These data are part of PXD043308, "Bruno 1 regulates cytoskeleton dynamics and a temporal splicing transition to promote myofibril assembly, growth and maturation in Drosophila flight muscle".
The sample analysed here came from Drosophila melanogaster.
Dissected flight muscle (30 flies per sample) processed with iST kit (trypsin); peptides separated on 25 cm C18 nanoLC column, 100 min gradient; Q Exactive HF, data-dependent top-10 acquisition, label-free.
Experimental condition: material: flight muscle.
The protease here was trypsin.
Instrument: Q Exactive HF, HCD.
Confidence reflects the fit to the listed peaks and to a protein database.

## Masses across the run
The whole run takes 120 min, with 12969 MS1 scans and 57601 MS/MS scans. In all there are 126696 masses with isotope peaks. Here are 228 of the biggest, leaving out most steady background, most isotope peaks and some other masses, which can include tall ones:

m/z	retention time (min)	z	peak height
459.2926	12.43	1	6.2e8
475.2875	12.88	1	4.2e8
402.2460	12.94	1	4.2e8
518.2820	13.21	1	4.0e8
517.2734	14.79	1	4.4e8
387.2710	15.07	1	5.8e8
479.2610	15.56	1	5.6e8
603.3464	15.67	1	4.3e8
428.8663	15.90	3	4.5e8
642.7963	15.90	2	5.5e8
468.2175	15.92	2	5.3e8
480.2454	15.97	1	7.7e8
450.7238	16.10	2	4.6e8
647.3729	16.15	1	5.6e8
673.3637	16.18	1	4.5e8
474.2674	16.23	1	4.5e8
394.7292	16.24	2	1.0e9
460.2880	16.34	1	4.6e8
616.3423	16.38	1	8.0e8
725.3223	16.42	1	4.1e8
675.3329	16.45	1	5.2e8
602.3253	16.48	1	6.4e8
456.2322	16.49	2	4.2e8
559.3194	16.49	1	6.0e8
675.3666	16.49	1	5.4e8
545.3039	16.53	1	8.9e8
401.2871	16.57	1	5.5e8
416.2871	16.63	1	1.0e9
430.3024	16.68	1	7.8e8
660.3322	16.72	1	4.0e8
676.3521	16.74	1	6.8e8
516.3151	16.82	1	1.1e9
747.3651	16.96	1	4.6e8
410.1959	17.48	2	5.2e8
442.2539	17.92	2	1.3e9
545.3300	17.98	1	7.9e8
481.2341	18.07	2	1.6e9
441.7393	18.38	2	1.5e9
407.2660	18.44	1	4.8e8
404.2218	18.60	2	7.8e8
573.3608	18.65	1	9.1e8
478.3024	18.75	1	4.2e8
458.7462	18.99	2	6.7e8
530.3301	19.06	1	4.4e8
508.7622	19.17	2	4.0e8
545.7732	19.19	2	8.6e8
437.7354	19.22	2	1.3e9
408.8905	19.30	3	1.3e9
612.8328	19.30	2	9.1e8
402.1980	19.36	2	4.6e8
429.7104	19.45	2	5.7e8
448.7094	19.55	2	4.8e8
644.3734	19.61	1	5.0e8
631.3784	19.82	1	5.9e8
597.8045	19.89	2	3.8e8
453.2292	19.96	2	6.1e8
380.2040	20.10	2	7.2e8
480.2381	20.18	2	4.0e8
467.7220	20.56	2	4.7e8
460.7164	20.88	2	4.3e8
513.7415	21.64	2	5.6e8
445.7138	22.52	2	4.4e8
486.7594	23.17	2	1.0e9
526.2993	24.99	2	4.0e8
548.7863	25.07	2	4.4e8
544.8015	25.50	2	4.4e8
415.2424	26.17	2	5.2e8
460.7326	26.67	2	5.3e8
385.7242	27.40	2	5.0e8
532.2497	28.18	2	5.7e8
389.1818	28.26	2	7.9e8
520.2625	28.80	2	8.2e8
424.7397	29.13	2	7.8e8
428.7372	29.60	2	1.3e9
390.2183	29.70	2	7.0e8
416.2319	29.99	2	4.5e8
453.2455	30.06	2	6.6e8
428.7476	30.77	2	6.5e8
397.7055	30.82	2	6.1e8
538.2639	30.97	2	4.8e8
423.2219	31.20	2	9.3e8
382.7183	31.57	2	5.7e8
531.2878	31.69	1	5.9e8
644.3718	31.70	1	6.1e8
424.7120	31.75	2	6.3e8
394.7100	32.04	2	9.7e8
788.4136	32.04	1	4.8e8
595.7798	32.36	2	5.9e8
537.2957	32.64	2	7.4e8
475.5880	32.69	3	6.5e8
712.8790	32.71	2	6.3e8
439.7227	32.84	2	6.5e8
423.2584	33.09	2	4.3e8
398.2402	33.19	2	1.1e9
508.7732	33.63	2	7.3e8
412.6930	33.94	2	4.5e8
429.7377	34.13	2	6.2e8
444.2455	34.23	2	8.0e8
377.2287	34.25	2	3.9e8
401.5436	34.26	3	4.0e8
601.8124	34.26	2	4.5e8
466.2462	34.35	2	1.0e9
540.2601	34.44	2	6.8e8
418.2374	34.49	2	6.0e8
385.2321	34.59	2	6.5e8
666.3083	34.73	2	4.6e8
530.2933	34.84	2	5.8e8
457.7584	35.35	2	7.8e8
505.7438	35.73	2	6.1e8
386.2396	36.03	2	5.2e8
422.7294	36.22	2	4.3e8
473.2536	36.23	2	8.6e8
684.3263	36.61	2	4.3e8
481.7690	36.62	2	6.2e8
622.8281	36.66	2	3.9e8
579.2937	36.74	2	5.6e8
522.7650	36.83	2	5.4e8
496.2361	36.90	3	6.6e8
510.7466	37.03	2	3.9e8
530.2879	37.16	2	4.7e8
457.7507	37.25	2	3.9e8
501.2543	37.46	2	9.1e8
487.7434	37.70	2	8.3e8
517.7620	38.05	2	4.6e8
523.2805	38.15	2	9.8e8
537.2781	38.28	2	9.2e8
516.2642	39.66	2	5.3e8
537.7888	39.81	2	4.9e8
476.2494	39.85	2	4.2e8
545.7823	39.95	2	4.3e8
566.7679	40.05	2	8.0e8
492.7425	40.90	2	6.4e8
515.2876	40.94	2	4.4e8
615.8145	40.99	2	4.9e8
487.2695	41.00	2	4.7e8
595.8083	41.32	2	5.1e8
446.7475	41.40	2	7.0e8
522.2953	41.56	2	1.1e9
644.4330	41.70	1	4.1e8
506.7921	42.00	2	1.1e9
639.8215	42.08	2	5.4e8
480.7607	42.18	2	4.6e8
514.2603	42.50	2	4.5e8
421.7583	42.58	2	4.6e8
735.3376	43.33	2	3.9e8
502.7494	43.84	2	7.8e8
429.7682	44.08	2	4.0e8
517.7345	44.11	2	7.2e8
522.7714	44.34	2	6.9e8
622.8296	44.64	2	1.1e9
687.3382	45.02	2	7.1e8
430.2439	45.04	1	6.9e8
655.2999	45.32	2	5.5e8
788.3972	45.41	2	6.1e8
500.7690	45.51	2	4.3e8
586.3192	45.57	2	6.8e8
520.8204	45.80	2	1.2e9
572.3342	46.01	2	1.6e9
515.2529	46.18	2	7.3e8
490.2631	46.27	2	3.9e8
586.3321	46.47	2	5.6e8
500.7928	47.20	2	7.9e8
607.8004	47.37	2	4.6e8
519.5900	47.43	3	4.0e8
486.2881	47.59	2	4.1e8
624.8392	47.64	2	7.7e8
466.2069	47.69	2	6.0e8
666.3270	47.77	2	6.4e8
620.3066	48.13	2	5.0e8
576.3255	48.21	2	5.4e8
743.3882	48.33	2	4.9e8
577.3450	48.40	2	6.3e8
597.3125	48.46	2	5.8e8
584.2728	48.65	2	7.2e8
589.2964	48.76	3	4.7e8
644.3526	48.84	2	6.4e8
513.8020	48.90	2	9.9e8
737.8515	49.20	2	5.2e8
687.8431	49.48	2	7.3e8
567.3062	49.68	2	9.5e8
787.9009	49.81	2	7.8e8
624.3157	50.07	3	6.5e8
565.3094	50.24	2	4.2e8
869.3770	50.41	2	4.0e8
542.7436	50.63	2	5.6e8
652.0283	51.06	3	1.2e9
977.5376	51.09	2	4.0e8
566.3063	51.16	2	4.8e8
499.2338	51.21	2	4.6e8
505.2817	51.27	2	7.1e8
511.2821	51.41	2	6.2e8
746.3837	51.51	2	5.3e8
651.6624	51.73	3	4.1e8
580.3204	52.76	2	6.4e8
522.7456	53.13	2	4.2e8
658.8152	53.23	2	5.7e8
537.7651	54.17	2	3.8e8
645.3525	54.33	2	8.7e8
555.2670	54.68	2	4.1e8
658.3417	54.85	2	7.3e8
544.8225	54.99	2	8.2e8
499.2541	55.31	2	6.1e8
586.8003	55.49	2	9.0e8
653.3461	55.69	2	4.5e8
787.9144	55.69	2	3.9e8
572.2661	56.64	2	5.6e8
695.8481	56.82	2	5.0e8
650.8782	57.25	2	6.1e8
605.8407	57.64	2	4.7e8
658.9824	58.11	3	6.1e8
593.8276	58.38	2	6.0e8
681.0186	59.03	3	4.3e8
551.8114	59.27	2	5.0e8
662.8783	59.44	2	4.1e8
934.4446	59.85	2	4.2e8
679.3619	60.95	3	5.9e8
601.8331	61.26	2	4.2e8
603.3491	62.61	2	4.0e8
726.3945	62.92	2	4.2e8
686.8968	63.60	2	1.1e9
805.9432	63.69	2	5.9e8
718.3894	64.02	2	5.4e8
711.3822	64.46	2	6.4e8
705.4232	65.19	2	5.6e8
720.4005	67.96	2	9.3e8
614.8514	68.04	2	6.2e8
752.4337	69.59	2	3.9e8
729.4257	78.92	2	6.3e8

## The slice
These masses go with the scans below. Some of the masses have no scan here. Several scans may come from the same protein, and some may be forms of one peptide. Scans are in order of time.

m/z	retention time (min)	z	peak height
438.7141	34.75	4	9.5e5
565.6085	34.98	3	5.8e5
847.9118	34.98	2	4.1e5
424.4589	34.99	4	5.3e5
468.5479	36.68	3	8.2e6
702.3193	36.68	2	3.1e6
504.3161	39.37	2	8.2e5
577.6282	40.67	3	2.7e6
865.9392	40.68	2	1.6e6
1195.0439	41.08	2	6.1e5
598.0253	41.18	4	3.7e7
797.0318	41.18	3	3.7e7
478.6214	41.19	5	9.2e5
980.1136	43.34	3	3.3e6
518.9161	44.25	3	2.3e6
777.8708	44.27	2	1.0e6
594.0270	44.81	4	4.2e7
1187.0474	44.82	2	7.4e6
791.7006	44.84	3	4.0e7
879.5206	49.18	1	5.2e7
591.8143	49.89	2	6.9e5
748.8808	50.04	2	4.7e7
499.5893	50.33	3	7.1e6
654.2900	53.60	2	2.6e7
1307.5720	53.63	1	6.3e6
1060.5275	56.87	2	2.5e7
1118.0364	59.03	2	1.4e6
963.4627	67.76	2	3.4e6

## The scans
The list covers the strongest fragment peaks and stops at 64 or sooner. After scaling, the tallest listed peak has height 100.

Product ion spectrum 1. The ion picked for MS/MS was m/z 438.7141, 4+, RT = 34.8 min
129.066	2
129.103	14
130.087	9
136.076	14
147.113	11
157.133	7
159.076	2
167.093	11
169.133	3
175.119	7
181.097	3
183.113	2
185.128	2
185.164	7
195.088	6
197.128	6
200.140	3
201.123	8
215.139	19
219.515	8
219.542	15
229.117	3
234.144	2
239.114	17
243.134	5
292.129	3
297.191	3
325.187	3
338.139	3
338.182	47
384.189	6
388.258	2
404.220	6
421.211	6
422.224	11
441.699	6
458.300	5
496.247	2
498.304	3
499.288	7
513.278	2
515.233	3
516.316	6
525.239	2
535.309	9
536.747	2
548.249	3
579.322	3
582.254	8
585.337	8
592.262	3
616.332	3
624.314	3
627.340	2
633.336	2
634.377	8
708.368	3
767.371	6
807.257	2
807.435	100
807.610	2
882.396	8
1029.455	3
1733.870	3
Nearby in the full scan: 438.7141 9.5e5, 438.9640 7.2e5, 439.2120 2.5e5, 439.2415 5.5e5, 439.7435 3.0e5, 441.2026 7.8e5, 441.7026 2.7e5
Fragment assignments: 175.12 (y1 +R), 582.25 (y4 +EDY), 767.37 (y5 +K[Carbamidomethyl]), 384.19 (y5++), 882.40 (y6 +D), 441.70 (y6++), 1029.46 (y7 +F), 515.23 (y7++), 201.12 (b2 +VT), 338.18 (b3 +H), 496.25 (b5 +TG), 624.31 (b6 +Q), 183.11 (b2-H2O), 136.08 (Y immonium)
Candidates, best first:
1) VTHTGQVFDK[Carbamidomethyl]EDYR (75%)

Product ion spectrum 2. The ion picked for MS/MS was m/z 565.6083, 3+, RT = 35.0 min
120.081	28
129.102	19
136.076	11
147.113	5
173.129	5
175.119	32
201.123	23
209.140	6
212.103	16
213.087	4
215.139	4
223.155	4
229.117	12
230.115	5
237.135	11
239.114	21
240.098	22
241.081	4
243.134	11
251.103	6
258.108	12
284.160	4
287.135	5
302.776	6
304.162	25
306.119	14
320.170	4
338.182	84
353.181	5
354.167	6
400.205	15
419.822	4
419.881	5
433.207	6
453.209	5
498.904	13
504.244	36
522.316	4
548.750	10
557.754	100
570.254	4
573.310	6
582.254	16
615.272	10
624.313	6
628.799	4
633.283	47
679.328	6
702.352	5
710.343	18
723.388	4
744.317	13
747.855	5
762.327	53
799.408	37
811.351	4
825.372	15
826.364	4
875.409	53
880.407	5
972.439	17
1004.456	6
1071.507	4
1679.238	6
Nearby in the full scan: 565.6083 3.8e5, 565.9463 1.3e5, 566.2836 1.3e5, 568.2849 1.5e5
Fragment assignments: 175.12 (y1 +R), 453.21 (y3 +DY), 582.25 (y4 +E), 710.34 (y5 +K), 825.37 (y6 +D), 972.44 (y7 +F), 1071.51 (y8 +V), 628.80 (y10++ +GQ), 747.86 (y12++ +HT), 498.90 (y12+++), 201.12 (b2 +VT), 338.18 (b3 +H), 624.31 (b6 +TGQ), 723.39 (b7 +V), 679.33 (b12++), 320.17 (b3-H2O), 353.18 (b7-H2O++), 173.13 (a2), 287.14 (int(TGQ)), 120.08 (F immonium), 136.08 (Y immonium)
Candidates, best first:
1) VTHTGQVFDKEDYR (99%)

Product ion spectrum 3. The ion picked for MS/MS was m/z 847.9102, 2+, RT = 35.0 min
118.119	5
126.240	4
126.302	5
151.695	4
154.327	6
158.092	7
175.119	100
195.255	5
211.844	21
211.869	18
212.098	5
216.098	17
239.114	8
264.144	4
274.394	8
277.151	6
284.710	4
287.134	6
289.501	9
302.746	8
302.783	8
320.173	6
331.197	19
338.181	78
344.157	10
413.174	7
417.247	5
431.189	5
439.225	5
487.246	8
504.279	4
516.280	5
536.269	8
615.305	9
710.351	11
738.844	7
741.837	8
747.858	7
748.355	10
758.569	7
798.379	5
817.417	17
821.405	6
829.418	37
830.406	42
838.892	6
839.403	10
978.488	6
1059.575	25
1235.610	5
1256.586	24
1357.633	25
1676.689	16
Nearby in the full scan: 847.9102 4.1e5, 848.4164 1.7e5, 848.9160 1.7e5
The same neutral mass as scan 2, at another charge and at about the same time. Recurring here: scan 2's b3, y1, y5 and y12++.
Fragment assignments: 175.12 (y1 +R), 710.35 (y5), 536.27 (y8++ +VFD), 1256.59 (y10 +GQ), 747.86 (y12++ +HT), 798.38 (y13++ +T), 338.18 (b3 +VTH), 439.23 (b4 +T), 1357.63 (b12), 158.09 (y1-NH3), 738.84 (y12-H2O++), 320.17 (b3-H2O), 838.89 (precursor-H2O++), 839.40 (precursor-NH3++), 239.11 (int(TH)), 287.13 (int(TGQ)), 748.36 (y12++ isotope)
Candidates, best first:
1) VTHTGQVFDKEDYR (99%)

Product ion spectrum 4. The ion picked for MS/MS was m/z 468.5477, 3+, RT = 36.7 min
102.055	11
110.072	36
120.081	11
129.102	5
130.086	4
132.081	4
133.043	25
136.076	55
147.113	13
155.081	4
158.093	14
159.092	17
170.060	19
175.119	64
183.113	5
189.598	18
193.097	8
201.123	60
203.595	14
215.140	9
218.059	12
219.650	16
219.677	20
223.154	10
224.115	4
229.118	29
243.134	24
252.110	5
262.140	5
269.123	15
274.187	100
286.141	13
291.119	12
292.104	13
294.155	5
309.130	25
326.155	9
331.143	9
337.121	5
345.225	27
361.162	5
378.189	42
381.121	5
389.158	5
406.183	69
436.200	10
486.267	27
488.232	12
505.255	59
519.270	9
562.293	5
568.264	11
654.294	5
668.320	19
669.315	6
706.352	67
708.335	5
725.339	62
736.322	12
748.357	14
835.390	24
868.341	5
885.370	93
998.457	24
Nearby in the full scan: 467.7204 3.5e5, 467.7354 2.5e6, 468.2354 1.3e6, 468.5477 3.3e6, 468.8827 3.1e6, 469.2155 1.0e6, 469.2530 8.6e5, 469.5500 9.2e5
Fragment assignments: 175.12 (y1 +R), 345.23 (y3 +GL), 505.26 (y4 +C[Carbamidomethyl]), 668.32 (y5 +Y), 725.34 (y6 +G), 885.37 (y7 +C[Carbamidomethyl]), 998.46 (y8 +I), 568.26 (y9++ +H), 436.20 (y11+++ +GN), 155.08 (b2 +PG), 269.12 (b3 +N), 406.18 (b4 +H), 203.60 (b4++), 519.27 (b5 +I), 736.32 (b7 +C[Carbamidomethyl]G), 158.09 (y1-NH3), 488.23 (y4-NH3), 868.34 (y7-NH3), 389.16 (b4-NH3), 331.14 (b6-H2O++), 378.19 (a4), 218.06 (int(C[Carbamidomethyl]G)), 224.12 (int(NH-CO)), 252.11 (int(NH)), 309.13 (int(GNH)), 381.12 (int(C[Carbamidomethyl]GY)), 110.07 (H immonium), 133.04 (C(cam) immonium), 136.08 (Y immonium)
Candidates, best first:
1) PGNHIC[Carbamidomethyl]GYC[Carbamidomethyl]GLR (99%)

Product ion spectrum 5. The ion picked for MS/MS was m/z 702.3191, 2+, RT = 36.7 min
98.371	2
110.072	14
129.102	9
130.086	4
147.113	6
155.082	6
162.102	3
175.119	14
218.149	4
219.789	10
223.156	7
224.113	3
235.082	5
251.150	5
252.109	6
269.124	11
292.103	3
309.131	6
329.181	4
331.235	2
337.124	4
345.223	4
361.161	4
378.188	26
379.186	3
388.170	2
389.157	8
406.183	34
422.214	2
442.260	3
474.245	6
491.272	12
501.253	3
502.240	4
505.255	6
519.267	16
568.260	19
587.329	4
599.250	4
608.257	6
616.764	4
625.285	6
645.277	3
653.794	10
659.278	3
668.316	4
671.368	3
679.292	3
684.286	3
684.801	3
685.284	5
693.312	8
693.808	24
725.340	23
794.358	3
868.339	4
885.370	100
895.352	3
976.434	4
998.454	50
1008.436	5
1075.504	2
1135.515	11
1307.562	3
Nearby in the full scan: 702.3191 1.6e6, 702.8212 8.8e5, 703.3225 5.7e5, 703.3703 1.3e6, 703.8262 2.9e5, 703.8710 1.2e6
Same neutral mass as scan 4, at another charge and at about the same time. The peaks in common include scan 4's y1, y3, y4, y5, y6, y7, y8 and y9++.
Fragment assignments: 175.12 (y1 +R), 345.22 (y3 +GL), 505.26 (y4 +C[Carbamidomethyl]), 668.32 (y5 +Y), 725.34 (y6 +G), 885.37 (y7 +C[Carbamidomethyl]), 998.45 (y8 +I), 1135.52 (y9 +H), 568.26 (y9++), 625.29 (y10++ +N), 653.79 (y11++ +G), 155.08 (b2 +PG), 269.12 (b3 +N), 406.18 (b4 +H), 519.27 (b5 +I), 679.29 (b6 +C[Carbamidomethyl]), 868.34 (y7-NH3), 616.76 (y10-NH3++), 645.28 (y11-NH3++), 388.17 (b4-H2O), 389.16 (b4-NH3), 501.25 (b5-H2O), 502.24 (b5-NH3), 378.19 (a4), 491.27 (a5), 693.31 (precursor-H2O++), 693.81 (precursor-NH3++), 223.16 (int(HI-CO)), 224.11 (int(NH-CO)), 251.15 (int(HI)), 252.11 (int(NH)), 309.13 (int(GNH)), 422.21 (int(GNHI)), 110.07 (H immonium)
Candidates, best first:
1) PGNHIC[Carbamidomethyl]GYC[Carbamidomethyl]GLR (99%)

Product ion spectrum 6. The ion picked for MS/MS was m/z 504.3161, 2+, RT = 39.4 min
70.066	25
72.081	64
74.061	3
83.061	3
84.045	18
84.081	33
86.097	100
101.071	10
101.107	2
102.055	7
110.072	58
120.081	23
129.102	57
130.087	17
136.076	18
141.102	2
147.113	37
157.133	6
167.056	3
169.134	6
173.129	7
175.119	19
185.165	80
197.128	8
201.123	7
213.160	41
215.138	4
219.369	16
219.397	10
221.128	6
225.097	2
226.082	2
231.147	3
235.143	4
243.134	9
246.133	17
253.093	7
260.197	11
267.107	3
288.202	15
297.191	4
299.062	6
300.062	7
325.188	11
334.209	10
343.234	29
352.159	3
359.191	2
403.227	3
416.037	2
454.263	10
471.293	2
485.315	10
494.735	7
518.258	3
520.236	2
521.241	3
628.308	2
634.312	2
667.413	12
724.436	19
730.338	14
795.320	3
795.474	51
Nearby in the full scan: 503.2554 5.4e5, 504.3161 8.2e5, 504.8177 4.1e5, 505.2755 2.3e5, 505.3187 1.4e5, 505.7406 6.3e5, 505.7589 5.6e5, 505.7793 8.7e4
Fragment assignments: 147.11 (y1 +K), 343.23 (y3 +PV), 471.29 (y4 +Q), 667.41 (y6 +PV), 334.21 (y6++), 724.44 (y7 +G), 795.47 (y8 +A), 213.16 (b2 +VL), 129.10 (y1-H2O), 130.09 (y1-NH3), 454.26 (y4-NH3), 185.17 (a2), 169.13 (int(PV-CO)), 197.13 (int(PV)), 325.19 (int(PVQ)), 70.07 (P immonium), 72.08 (V immonium), 84.05 (Q-NH3 immonium), 84.08 (K-NH3 immonium), 86.10 (L/I immonium), 101.07 (Q immonium), 101.11 (K immonium)
Candidates, best first:
1) VLAGPVQPVK (99%)

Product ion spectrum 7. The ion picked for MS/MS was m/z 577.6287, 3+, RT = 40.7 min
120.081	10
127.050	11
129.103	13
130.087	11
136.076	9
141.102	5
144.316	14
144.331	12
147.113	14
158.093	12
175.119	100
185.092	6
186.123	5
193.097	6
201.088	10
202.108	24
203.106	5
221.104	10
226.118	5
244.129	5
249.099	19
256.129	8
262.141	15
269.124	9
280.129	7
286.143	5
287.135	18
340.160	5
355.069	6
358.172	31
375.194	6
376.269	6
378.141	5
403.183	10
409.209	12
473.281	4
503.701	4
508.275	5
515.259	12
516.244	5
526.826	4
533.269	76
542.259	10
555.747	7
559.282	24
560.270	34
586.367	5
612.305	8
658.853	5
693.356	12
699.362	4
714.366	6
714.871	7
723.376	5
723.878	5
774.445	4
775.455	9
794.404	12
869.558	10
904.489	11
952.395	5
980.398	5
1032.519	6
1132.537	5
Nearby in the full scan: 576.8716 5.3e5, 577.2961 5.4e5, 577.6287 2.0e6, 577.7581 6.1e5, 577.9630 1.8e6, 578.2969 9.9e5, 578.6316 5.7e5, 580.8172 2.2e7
Fragment assignments: 147.11 (y1 +K), 262.14 (y2 +D), 409.21 (y3 +F), 508.28 (y4 +V), 693.36 (y6 +GQ), 794.40 (y7 +T), 1032.52 (y9 +TH), 658.85 (y11++ +K[Carbamidomethyl]V), 723.38 (y12++ +E), 286.14 (b3 +GDI), 699.36 (b6 +EK[Carbamidomethyl]V), 612.31 (b11++), 129.10 (y1-H2O), 130.09 (y1-NH3), 244.13 (y2-H2O), 714.37 (y12-H2O++), 714.87 (y12-NH3++), 120.08 (F immonium), 723.88 (y12++ isotope)
Candidates, best first:
1) GDIEK[Carbamidomethyl]VTHTGQVFDK (70%)

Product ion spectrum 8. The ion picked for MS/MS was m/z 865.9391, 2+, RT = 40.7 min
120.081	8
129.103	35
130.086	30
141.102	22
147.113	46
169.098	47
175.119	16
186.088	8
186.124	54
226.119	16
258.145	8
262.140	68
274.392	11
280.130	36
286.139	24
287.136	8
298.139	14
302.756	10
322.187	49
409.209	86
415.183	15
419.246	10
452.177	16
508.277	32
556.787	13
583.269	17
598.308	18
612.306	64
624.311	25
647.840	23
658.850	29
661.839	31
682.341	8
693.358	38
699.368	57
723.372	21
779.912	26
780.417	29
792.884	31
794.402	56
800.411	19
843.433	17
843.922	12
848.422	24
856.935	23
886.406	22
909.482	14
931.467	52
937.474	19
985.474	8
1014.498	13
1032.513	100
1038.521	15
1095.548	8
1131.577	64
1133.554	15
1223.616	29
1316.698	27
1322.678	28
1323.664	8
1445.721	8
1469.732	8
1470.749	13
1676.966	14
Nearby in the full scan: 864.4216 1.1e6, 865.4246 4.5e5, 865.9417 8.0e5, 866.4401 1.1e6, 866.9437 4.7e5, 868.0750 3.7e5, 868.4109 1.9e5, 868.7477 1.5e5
Fragment assignments: 147.11 (y1 +K), 262.14 (y2 +D), 409.21 (y3 +F), 508.28 (y4 +V), 693.36 (y6 +GQ), 794.40 (y7 +T), 931.47 (y8 +H), 1032.51 (y9 +T), 1131.58 (y10 +V), 1316.70 (y11 +K[Carbamidomethyl]), 658.85 (y11++), 1445.72 (y12 +E), 723.37 (y12++), 779.91 (y13++ +I), 286.14 (b3 +GDI), 415.18 (b4 +E), 699.37 (b6 +K[Carbamidomethyl]V), 800.41 (b7 +T), 937.47 (b8 +H), 1038.52 (b9 +T), 1095.55 (b10 +G), 1223.62 (b11 +Q), 612.31 (b11++), 1322.68 (b12 +V), 661.84 (b12++), 1469.73 (b13 +F), 792.88 (b14++ +D), 129.10 (y1-H2O), 130.09 (y1-NH3), 1014.50 (y9-H2O), 583.27 (b5-NH3), 682.34 (b6-NH3), 258.15 (a3), 909.48 (a8), 856.94 (precursor-H2O++), 186.09 (int(GQ)), 287.14 (int(TGQ)), 120.08 (F immonium), 780.42 (y13++ isotope)
Candidates, best first:
1) GDIEK[Carbamidomethyl]VTHTGQVFDK (90%)

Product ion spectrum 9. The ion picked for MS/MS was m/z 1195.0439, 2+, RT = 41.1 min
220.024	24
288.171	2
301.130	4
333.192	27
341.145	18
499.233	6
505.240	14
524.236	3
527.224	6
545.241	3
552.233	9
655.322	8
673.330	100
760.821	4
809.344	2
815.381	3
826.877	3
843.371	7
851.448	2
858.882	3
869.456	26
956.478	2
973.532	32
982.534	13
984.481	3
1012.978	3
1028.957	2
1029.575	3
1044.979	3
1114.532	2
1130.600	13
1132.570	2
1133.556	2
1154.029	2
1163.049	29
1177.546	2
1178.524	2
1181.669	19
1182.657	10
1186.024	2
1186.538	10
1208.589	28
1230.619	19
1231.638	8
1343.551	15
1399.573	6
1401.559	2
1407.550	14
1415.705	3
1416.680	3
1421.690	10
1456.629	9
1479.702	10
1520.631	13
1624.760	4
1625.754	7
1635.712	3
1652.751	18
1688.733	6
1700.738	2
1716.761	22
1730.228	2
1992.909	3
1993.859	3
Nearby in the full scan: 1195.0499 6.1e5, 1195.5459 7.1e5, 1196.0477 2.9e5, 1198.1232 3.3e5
Fragment assignments: 333.19 (y2 +WK), 505.24 (y4 +GD), 673.33 (y6 +PA), 869.46 (y8 +PV), 982.53 (y9 +L), 1044.98 (y20++), 301.13 (b2 +YH), 552.23 (b5 +GGH), 843.37 (b8 +GPH), 1407.55 (b13), 1520.63 (b14 +L), 760.82 (b14++), 809.34 (b15++ +P), 1716.76 (b16 +V), 858.88 (b16++), 1028.96 (b20++), 655.32 (y6-H2O), 851.45 (y8-H2O), 1012.98 (y20-CH4SO++), 1343.55 (b13-CH4SO), 1456.63 (b14-CH4SO), 1652.75 (b16-CH4SO), 1992.91 (b20-CH4SO), 524.24 (a5), 1163.05 (precursor-CH4SO++), 1186.02 (precursor-H2O++), 1186.54 (precursor-NH3++), 341.15 (int(PAGD)), 527.22 (int(PAGDW))
Candidates, best first:
1) YHGGHGPHSTM[Oxidation]NDLPVPAGDWK (90%)

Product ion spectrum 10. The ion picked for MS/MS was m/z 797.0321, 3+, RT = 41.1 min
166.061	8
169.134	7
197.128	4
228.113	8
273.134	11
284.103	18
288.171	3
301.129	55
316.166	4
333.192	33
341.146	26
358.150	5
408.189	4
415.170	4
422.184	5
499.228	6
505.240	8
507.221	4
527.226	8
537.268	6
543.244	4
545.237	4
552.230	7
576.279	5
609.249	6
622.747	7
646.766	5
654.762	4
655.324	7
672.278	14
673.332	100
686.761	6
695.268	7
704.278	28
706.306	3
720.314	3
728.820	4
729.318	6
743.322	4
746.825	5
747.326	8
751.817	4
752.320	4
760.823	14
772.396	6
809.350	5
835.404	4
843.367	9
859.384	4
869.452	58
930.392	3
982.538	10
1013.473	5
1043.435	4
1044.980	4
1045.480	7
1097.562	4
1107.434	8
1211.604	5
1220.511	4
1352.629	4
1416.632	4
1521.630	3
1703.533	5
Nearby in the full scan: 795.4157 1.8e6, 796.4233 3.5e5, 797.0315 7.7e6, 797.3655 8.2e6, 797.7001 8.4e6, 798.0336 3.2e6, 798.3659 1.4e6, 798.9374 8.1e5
Same neutral mass as scan 9, at another charge and at about the same time. Shared peaks include that scan's b14++, b15++, y2, y4, y6, y8, y9 and y20++.
Fragment assignments: 333.19 (y2 +WK), 505.24 (y4 +GD), 576.28 (y5 +A), 673.33 (y6 +P), 772.40 (y7 +V), 869.45 (y8 +P), 982.54 (y9 +L), 1097.56 (y10 +D), 1211.60 (y11 +N), 1044.98 (y20++), 301.13 (b2 +YH), 358.15 (b3 +G), 415.17 (b4 +G), 552.23 (b5 +H), 609.25 (b6 +G), 706.31 (b7 +P), 843.37 (b8 +H), 422.18 (b8++), 930.39 (b9 +S), 646.77 (b12++ +TM[Oxidation]N), 704.28 (b13++ +D), 760.82 (b14++ +L), 809.35 (b15++ +P), 316.17 (y2-NH3), 655.32 (y6-H2O), 507.22 (b10-H2O++), 695.27 (b13-H2O++), 751.82 (b14-H2O++), 273.13 (a2), 169.13 (int(PV-CO)), 197.13 (int(PV)), 341.15 (int(PAGD)), 527.23 (int(PAGDW)), 537.27 (int(PVPAGD)), 752.32 (b14-H2O++ isotope), 1045.48 (y20++ isotope)
Candidates, best first:
1) YHGGHGPHSTM[Oxidation]NDLPVPAGDWK (99%)

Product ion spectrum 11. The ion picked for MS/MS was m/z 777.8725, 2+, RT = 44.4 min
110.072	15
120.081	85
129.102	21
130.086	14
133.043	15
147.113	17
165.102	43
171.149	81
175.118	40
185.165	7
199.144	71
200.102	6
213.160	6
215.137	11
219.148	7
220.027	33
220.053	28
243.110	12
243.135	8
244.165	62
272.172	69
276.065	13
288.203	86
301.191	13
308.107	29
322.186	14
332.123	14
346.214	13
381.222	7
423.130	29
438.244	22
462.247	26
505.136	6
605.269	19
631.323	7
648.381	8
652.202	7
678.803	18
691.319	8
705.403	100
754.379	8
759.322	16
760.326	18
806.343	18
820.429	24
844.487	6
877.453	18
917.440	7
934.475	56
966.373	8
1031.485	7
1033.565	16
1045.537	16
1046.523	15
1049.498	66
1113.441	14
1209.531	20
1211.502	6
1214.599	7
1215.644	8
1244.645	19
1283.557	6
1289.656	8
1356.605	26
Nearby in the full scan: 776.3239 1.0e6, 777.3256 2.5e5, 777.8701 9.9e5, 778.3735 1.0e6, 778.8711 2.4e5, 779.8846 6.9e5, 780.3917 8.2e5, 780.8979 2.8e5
Fragment assignments: 147.11 (y1 +K), 244.17 (y2 +P), 381.22 (y3 +H), 438.24 (y4 +G), 648.38 (y6 +PL), 705.40 (y7 +G), 820.43 (y8 +D), 877.45 (y9 +G), 934.48 (y10 +G), 1049.50 (y11 +D), 1209.53 (y12 +C[Carbamidomethyl]), 605.27 (y12++), 1356.61 (y13 +F), 678.80 (y13++), 199.14 (b2 +VV), 346.21 (b3 +F), 129.10 (y1-H2O), 130.09 (y1-NH3), 917.44 (y10-NH3), 1031.49 (y11-H2O), 171.15 (a2), 276.07 (int(C[Carbamidomethyl]D)), 308.11 (int(FC[Carbamidomethyl])), 423.13 (int(FC[Carbamidomethyl]D)), 110.07 (H immonium), 120.08 (F immonium), 133.04 (C(cam) immonium)
Candidates, best first:
1) VVFC[Carbamidomethyl]DGGDGPLGHPK (99%)

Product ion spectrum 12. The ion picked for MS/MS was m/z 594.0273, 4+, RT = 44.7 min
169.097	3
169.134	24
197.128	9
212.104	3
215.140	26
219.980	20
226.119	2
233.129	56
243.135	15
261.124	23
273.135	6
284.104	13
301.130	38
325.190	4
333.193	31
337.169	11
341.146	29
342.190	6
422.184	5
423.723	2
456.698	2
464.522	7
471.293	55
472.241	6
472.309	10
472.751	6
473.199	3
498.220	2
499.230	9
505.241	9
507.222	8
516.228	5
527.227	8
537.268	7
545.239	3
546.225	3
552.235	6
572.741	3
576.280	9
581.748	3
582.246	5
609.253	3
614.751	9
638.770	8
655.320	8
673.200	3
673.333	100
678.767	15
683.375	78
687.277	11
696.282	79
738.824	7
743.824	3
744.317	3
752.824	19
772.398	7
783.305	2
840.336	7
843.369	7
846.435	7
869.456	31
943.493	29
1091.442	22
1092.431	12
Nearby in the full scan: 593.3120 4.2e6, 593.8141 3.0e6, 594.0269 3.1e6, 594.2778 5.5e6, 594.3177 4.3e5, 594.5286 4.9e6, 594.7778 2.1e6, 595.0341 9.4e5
Against scan 9, the neutral mass is about 15.99 Da lighter. Shared peaks include that scan's b2, b5, b8, y2, y4, y6 and y8. Moved by the same mass, divided by the ion's charge: scan 9's b14++ to 752.82.
Fragment assignments: 333.19 (y2 +WK), 505.24 (y4 +GD), 576.28 (y5 +A), 673.33 (y6 +P), 337.17 (y6++), 772.40 (y7 +V), 869.46 (y8 +P), 301.13 (b2 +YH), 552.24 (b5 +GGH), 609.25 (b6 +G), 843.37 (b8 +PH), 422.18 (b8++), 516.23 (b10++ +ST), 581.75 (b11++ +M), 638.77 (b12++ +N), 696.28 (b13++ +D), 464.52 (b13+++), 752.82 (b14++ +L), 655.32 (y6-H2O), 456.70 (b9-H2O++), 507.22 (b10-H2O++), 572.74 (b11-H2O++), 687.28 (b13-H2O++), 743.82 (b14-H2O++), 744.32 (b14-NH3++), 273.14 (a2), 169.10 (int(PA)), 169.13 (int(PV-CO)), 197.13 (int(PV)), 226.12 (int(PAG)), 325.19 (int(VPAG)), 341.15 (int(PAGD)), 527.23 (int(PAGDW)), 537.27 (int(PVPAGD))
Candidates, best first:
1) YHGGHGPHSTMNDLPVPAGDWK (99%)

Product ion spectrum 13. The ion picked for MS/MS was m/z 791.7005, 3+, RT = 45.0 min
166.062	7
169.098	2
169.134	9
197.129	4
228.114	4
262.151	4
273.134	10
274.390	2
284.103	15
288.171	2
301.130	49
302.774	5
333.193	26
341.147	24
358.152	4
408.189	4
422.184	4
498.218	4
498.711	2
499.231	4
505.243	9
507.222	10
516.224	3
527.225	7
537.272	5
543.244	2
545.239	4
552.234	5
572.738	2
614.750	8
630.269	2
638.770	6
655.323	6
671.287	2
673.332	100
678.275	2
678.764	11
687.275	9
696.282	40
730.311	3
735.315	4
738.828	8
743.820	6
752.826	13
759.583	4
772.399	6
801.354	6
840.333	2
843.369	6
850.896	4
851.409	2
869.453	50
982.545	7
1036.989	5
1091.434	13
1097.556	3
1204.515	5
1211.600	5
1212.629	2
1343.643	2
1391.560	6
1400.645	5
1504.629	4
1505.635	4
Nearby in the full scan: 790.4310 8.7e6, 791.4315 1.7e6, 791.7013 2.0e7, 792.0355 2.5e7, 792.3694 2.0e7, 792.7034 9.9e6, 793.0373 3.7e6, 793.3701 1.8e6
Same neutral mass as scan 12, in a different charge state and at about the same time. Recurring here: scan 12's b12++, b13++, b14++, y2, y4, y6, y7 and y8.
Fragment assignments: 333.19 (y2 +WK), 505.24 (y4 +GD), 673.33 (y6 +PA), 772.40 (y7 +V), 869.45 (y8 +P), 982.55 (y9 +L), 1097.56 (y10 +D), 1211.60 (y11 +N), 1036.99 (y20++), 301.13 (b2 +YH), 358.15 (b3 +G), 552.23 (b5 +GH), 843.37 (b8 +GPH), 422.18 (b8++), 516.22 (b10++ +ST), 638.77 (b12++ +MN), 1391.56 (b13 +D), 696.28 (b13++), 1504.63 (b14 +L), 752.83 (b14++), 801.35 (b15++ +P), 850.90 (b16++ +V), 655.32 (y6-H2O), 507.22 (b10-H2O++), 572.74 (b11-H2O++), 687.28 (b13-H2O++), 743.82 (b14-H2O++), 273.13 (a2), 169.10 (int(PA)), 169.13 (int(PV-CO)), 197.13 (int(PV)), 341.15 (int(PAGD)), 527.23 (int(PAGDW)), 537.27 (int(PVPAGD)), 1505.64 (b14 isotope)
Candidates, best first:
1) YHGGHGPHSTMNDLPVPAGDWK (99%)

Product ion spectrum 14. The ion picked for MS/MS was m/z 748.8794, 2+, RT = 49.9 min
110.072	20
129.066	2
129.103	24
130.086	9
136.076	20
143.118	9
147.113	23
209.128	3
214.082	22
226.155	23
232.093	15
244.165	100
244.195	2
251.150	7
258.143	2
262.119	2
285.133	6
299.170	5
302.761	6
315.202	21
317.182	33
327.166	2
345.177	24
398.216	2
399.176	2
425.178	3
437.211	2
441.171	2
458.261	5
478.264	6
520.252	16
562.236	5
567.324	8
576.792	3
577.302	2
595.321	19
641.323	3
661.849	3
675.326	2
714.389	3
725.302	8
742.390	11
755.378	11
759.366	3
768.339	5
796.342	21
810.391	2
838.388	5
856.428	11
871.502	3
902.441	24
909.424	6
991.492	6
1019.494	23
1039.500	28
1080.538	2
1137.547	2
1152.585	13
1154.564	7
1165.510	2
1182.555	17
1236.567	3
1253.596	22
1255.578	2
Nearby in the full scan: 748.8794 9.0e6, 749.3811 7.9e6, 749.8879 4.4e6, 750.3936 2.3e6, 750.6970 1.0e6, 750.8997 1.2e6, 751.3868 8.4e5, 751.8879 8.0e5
Fragment assignments: 147.11 (y1 +K), 244.17 (y2 +P), 315.20 (y3 +A), 478.26 (y4 +Y), 641.32 (y5 +Y), 755.38 (y6 +N), 902.44 (y7 +F), 1039.50 (y8 +H), 520.25 (y8++), 1152.59 (y9 +I), 576.79 (y9++), 661.85 (y11++ +GI), 232.09 (b3 +SSG), 345.18 (b4 +I), 458.26 (b5 +I), 595.32 (b6 +H), 742.39 (b7 +F), 856.43 (b8 +N), 1019.49 (b9 +Y), 1182.56 (b10 +Y), 1253.60 (b11 +A), 129.10 (y1-H2O), 130.09 (y1-NH3), 226.16 (y2-H2O), 214.08 (b3-H2O), 327.17 (b4-H2O), 577.30 (b6-H2O), 1236.57 (b11-NH3), 317.18 (a4), 567.32 (a6), 714.39 (a7), 1154.56 (a10), 251.15 (int(IH)), 258.14 (int(SGI)), 262.12 (int(FN)), 285.13 (int(HF)), 398.22 (int(IHF)), 399.18 (int(HFN)), 425.18 (int(FNY)), 110.07 (H immonium), 136.08 (Y immonium)
Candidates, best first:
1) SSGIIHFNYYAPK (99%)

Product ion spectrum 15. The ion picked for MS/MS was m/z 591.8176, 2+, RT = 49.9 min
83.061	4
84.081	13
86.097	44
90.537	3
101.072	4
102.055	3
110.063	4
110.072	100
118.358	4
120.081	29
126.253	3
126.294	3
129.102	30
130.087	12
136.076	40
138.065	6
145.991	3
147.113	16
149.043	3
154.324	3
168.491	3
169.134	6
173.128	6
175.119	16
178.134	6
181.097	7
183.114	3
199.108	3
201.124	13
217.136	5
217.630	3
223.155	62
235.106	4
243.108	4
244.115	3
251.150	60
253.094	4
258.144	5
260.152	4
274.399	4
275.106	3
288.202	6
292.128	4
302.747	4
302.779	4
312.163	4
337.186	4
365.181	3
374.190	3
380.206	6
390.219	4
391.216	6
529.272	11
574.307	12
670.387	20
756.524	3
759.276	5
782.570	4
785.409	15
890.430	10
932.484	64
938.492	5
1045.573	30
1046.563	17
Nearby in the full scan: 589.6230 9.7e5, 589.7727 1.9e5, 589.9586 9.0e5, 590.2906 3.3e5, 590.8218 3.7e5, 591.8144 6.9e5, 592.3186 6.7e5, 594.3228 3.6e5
Fragment assignments: 175.12 (y1 +R), 670.39 (y6), 785.41 (y7 +D), 932.48 (y8 +F), 1045.57 (y9 +L), 251.15 (b2 +HL), 312.16 (y3-NH3), 380.21 (b3-H2O), 223.16 (a2), 86.10 (L/I immonium), 102.06 (E immonium), 110.07 (H immonium), 120.08 (F immonium)
Candidates, best first:
1) HLFDEVIGPR (98%)

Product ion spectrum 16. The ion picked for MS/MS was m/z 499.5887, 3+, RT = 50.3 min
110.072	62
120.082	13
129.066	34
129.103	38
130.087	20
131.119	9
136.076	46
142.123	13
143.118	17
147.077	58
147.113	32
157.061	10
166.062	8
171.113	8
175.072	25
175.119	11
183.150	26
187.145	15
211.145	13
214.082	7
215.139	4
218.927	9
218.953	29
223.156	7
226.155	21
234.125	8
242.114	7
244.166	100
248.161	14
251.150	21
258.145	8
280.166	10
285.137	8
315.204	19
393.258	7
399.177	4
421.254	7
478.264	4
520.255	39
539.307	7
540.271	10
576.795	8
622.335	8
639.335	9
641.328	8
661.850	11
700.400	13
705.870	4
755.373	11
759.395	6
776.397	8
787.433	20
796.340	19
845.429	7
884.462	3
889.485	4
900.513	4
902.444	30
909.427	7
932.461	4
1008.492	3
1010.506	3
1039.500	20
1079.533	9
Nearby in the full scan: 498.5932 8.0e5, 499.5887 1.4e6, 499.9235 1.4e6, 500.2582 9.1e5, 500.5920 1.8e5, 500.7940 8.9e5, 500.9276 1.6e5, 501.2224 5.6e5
Same neutral mass as scan 14, at another charge and at about the same time. Shared peaks include that scan's y4, y5, y6, y7, y8, y8++, y9++ and y11++.
Fragment assignments: 147.11 (y1 +K), 244.17 (y2 +P), 315.20 (y3 +A), 478.26 (y4 +Y), 641.33 (y5 +Y), 755.37 (y6 +N), 902.44 (y7 +F), 1039.50 (y8 +H), 520.26 (y8++), 576.80 (y9++ +I), 661.85 (y11++ +GI), 175.07 (b2 +SS), 129.10 (y1-H2O), 130.09 (y1-NH3), 226.16 (y2-H2O), 157.06 (b2-H2O), 214.08 (b3-H2O), 147.08 (a2), 143.12 (int(GI-CO)), 171.11 (int(GI)), 223.16 (int(IH-CO)), 251.15 (int(IH)), 258.15 (int(SGI)), 285.14 (int(HF)), 399.18 (int(HFN)), 421.25 (int(GIIH)), 110.07 (H immonium), 120.08 (F immonium), 136.08 (Y immonium)
Candidates, best first:
1) SSGIIHFNYYAPK (99%)

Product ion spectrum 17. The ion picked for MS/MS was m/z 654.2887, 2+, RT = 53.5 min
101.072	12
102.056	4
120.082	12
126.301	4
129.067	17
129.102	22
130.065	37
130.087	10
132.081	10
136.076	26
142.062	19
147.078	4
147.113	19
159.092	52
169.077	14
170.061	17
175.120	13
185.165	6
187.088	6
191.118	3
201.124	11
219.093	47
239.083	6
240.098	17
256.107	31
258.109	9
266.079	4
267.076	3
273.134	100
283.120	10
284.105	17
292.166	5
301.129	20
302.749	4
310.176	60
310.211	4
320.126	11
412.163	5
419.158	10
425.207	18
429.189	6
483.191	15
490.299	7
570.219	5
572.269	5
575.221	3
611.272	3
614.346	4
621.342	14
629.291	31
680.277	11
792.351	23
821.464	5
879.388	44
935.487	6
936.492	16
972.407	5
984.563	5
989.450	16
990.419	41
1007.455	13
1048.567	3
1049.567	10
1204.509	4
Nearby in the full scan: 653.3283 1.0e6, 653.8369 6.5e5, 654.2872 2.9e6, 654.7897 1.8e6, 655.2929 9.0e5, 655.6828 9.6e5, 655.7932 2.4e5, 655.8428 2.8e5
Fragment assignments: 147.11 (y1 +K), 310.18 (y2 +Y), 425.21 (y3 +D), 572.27 (y4 +F), 629.29 (y5 +G), 792.35 (y6 +Y), 879.39 (y7 +S), 1007.46 (y8 +Q), 301.13 (b2 +NW), 429.19 (b3 +Q), 129.10 (y1-H2O), 130.09 (y1-NH3), 292.17 (y2-H2O), 990.42 (y8-NH3), 283.12 (b2-H2O), 284.11 (b2-NH3), 412.16 (b3-NH3), 273.13 (a2), 320.13 (int(GFD)), 483.19 (int(YGFD)), 101.07 (Q immonium), 120.08 (F immonium), 136.08 (Y immonium), 159.09 (W immonium)
Candidates, best first:
1) NWQSYGFDYK (99%)

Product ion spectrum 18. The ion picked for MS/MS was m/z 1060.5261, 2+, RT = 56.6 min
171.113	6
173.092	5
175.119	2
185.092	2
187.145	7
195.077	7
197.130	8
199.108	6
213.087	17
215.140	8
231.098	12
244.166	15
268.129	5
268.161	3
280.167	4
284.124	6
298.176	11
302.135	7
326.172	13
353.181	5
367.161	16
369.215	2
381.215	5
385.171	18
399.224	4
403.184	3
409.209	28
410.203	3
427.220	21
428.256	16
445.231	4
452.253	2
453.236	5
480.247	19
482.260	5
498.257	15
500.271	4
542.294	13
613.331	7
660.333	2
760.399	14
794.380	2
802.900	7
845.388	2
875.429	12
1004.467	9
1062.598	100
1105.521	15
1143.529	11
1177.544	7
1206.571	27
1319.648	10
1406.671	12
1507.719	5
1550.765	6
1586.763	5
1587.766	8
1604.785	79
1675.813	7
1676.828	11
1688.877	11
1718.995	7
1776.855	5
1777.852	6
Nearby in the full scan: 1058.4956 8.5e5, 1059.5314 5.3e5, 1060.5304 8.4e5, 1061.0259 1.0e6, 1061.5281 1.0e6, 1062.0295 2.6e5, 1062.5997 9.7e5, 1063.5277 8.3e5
Fragment assignments: 244.17 (y2 +PK), 428.26 (y4 +PS), 542.29 (y5 +N), 760.40 (y7 +FA), 875.43 (y8 +D), 1004.47 (y9 +E), 1105.52 (y10 +T), 1206.57 (y11 +T), 1319.65 (y12 +L), 660.33 (y12++), 1406.67 (y13 +S), 1604.79 (y15 +PT), 802.90 (y15++), 1675.81 (y16 +A), 1776.86 (y17 +T), 231.10 (b2 +ET), 445.23 (b4 +IT), 613.33 (b6 +AP), 1507.72 (b14), 1586.76 (y15-H2O), 1587.77 (y15-NH3), 794.38 (y15-NH3++), 213.09 (b2-H2O), 326.17 (b3-H2O), 427.22 (b4-H2O), 498.26 (b5-H2O), 171.11 (int(PT-CO)), 173.09 (int(TA)), 185.09 (int(PS)), 187.15 (int(TI-CO)), 197.13 (int(TI-H2O)), 199.11 (int(PT)), 215.14 (int(TI)), 399.22 (int(PTSL)), 500.27 (int(PTSLT)), 1676.83 (y16 isotope), 1777.85 (y17 isotope)
Candidates, best first:
1) ETITAPTSLTTEDFANPSPK (99%)

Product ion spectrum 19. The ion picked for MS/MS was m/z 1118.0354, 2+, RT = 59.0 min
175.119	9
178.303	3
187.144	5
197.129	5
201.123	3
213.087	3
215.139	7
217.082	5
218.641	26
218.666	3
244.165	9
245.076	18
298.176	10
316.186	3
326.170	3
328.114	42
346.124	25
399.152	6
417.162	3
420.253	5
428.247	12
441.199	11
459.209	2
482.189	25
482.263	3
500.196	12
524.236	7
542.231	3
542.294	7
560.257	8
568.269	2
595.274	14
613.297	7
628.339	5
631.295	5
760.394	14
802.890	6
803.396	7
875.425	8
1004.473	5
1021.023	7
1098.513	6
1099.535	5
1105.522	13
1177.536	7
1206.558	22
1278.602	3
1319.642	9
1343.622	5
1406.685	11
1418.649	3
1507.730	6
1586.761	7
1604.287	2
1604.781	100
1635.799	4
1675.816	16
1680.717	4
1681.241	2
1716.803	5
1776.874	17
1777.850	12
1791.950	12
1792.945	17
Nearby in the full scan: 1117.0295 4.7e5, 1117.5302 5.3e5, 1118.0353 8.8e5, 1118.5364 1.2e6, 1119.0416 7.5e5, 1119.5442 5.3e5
Compared with scan 18, the neutral mass is about 115.02 Da heavier. Shared peaks include scan 18's y10, y11, y12, y13, y15, y15++, y16 and y17. Shifted by that mass: scan 18's b2 to 346.12 (b3 here), b4 to 560.26 (b5 here).
Fragment assignments: 244.17 (y2 +PK), 428.25 (y4 +PS), 542.29 (y5 +N), 760.39 (y7 +FA), 875.43 (y8 +D), 1004.47 (y9 +E), 1105.52 (y10 +T), 1206.56 (y11 +T), 1319.64 (y12 +L), 1406.69 (y13 +S), 1507.73 (y14 +T), 1604.78 (y15 +P), 802.89 (y15++), 1675.82 (y16 +A), 1776.87 (y17 +T), 245.08 (b2 +DE), 346.12 (b3 +T), 459.21 (b4 +I), 560.26 (b5 +T), 631.30 (b6 +A), 595.27 (y11-NH3++), 1586.76 (y15-H2O), 328.11 (b3-H2O), 441.20 (b4-H2O), 217.08 (a2), 187.14 (int(TI-CO)), 197.13 (int(TI-H2O)), 201.12 (int(SL)), 215.14 (int(TI)), 298.18 (int(TIT-H2O)), 316.19 (int(TIT)), 803.40 (y15++ isotope)
Candidates, best first:
1) DETITAPTSLTTEDFANPSPK (99%)

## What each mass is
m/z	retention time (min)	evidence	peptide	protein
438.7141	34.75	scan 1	VTHTGQVFDK[Carbamidomethyl]EDYR (uncertain)	ND-13A, if the peptide is right
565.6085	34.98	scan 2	VTHTGQVFDKEDYR	ND-13A
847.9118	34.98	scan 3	VTHTGQVFDKEDYR	ND-13A
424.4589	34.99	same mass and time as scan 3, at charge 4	VTHTGQVFDKEDYR	ND-13A
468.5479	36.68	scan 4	PGNHIC[Carbamidomethyl]GYC[Carbamidomethyl]GLR	ND-13A
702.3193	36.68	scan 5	PGNHIC[Carbamidomethyl]GYC[Carbamidomethyl]GLR	ND-13A
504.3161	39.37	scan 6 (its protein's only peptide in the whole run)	VLAGPVQPVK	Uncharacterized protein, isoform A (Q9W0C9) (rests on one peptide)
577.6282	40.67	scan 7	GDIEK[Carbamidomethyl]VTHTGQVFDK (uncertain)	ND-13A, if the peptide is right
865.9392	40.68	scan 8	GDIEK[Carbamidomethyl]VTHTGQVFDK	ND-13A
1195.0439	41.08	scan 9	YHGGHGPHSTM[Oxidation]NDLPVPAGDWK	COX7B
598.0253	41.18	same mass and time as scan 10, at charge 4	YHGGHGPHSTM[Oxidation]NDLPVPAGDWK	COX7B
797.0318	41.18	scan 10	YHGGHGPHSTM[Oxidation]NDLPVPAGDWK	COX7B
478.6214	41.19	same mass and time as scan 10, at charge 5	YHGGHGPHSTM[Oxidation]NDLPVPAGDWK	COX7B
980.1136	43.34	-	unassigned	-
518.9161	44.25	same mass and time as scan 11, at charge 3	VVFC[Carbamidomethyl]DGGDGPLGHPK	ND-13A
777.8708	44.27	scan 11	VVFC[Carbamidomethyl]DGGDGPLGHPK	ND-13A
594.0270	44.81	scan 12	YHGGHGPHSTMNDLPVPAGDWK	COX7B
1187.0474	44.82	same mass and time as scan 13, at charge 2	YHGGHGPHSTMNDLPVPAGDWK	COX7B
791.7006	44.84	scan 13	YHGGHGPHSTMNDLPVPAGDWK	COX7B
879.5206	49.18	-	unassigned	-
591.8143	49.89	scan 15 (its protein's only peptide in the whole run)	HLFDEVIGPR	RE51716p (A8WHL5) (rests on one peptide)
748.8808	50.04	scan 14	SSGIIHFNYYAPK	COX7B
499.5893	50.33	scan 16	SSGIIHFNYYAPK	COX7B
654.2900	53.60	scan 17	NWQSYGFDYK	NP15.6
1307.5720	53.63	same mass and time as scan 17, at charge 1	NWQSYGFDYK	NP15.6
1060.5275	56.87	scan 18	ETITAPTSLTTEDFANPSPK	NP15.6
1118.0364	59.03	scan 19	DETITAPTSLTTEDFANPSPK	NP15.6
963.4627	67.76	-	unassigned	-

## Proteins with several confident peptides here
- Scans 2, 3, 4, 5, 8 and 11: 4 peptides of NADH dehydrogenase [ubiquinone] iron-sulfur protein 6, mitochondrial (ND-13A, Q9VMU0). These scans cover residues 34-52, 84-98 and 106-117 of its 126 residues. Scans 1 and 7 may belong here too.
- Scans 9, 10, 12, 13, 14 and 16: 2 peptides of RH19679p (COX7B, Q9VVG5). These scans cover residues 24-45 and 75-87 of its 90 residues.
- Scans 17, 18 and 19: 3 peptides of NADH dehydrogenase [ubiquinone] 1 beta subcomplex subunit 11, mitochondrial (NP15.6, Q9V3L7). These scans cover residues 36-66 of its 150 residues.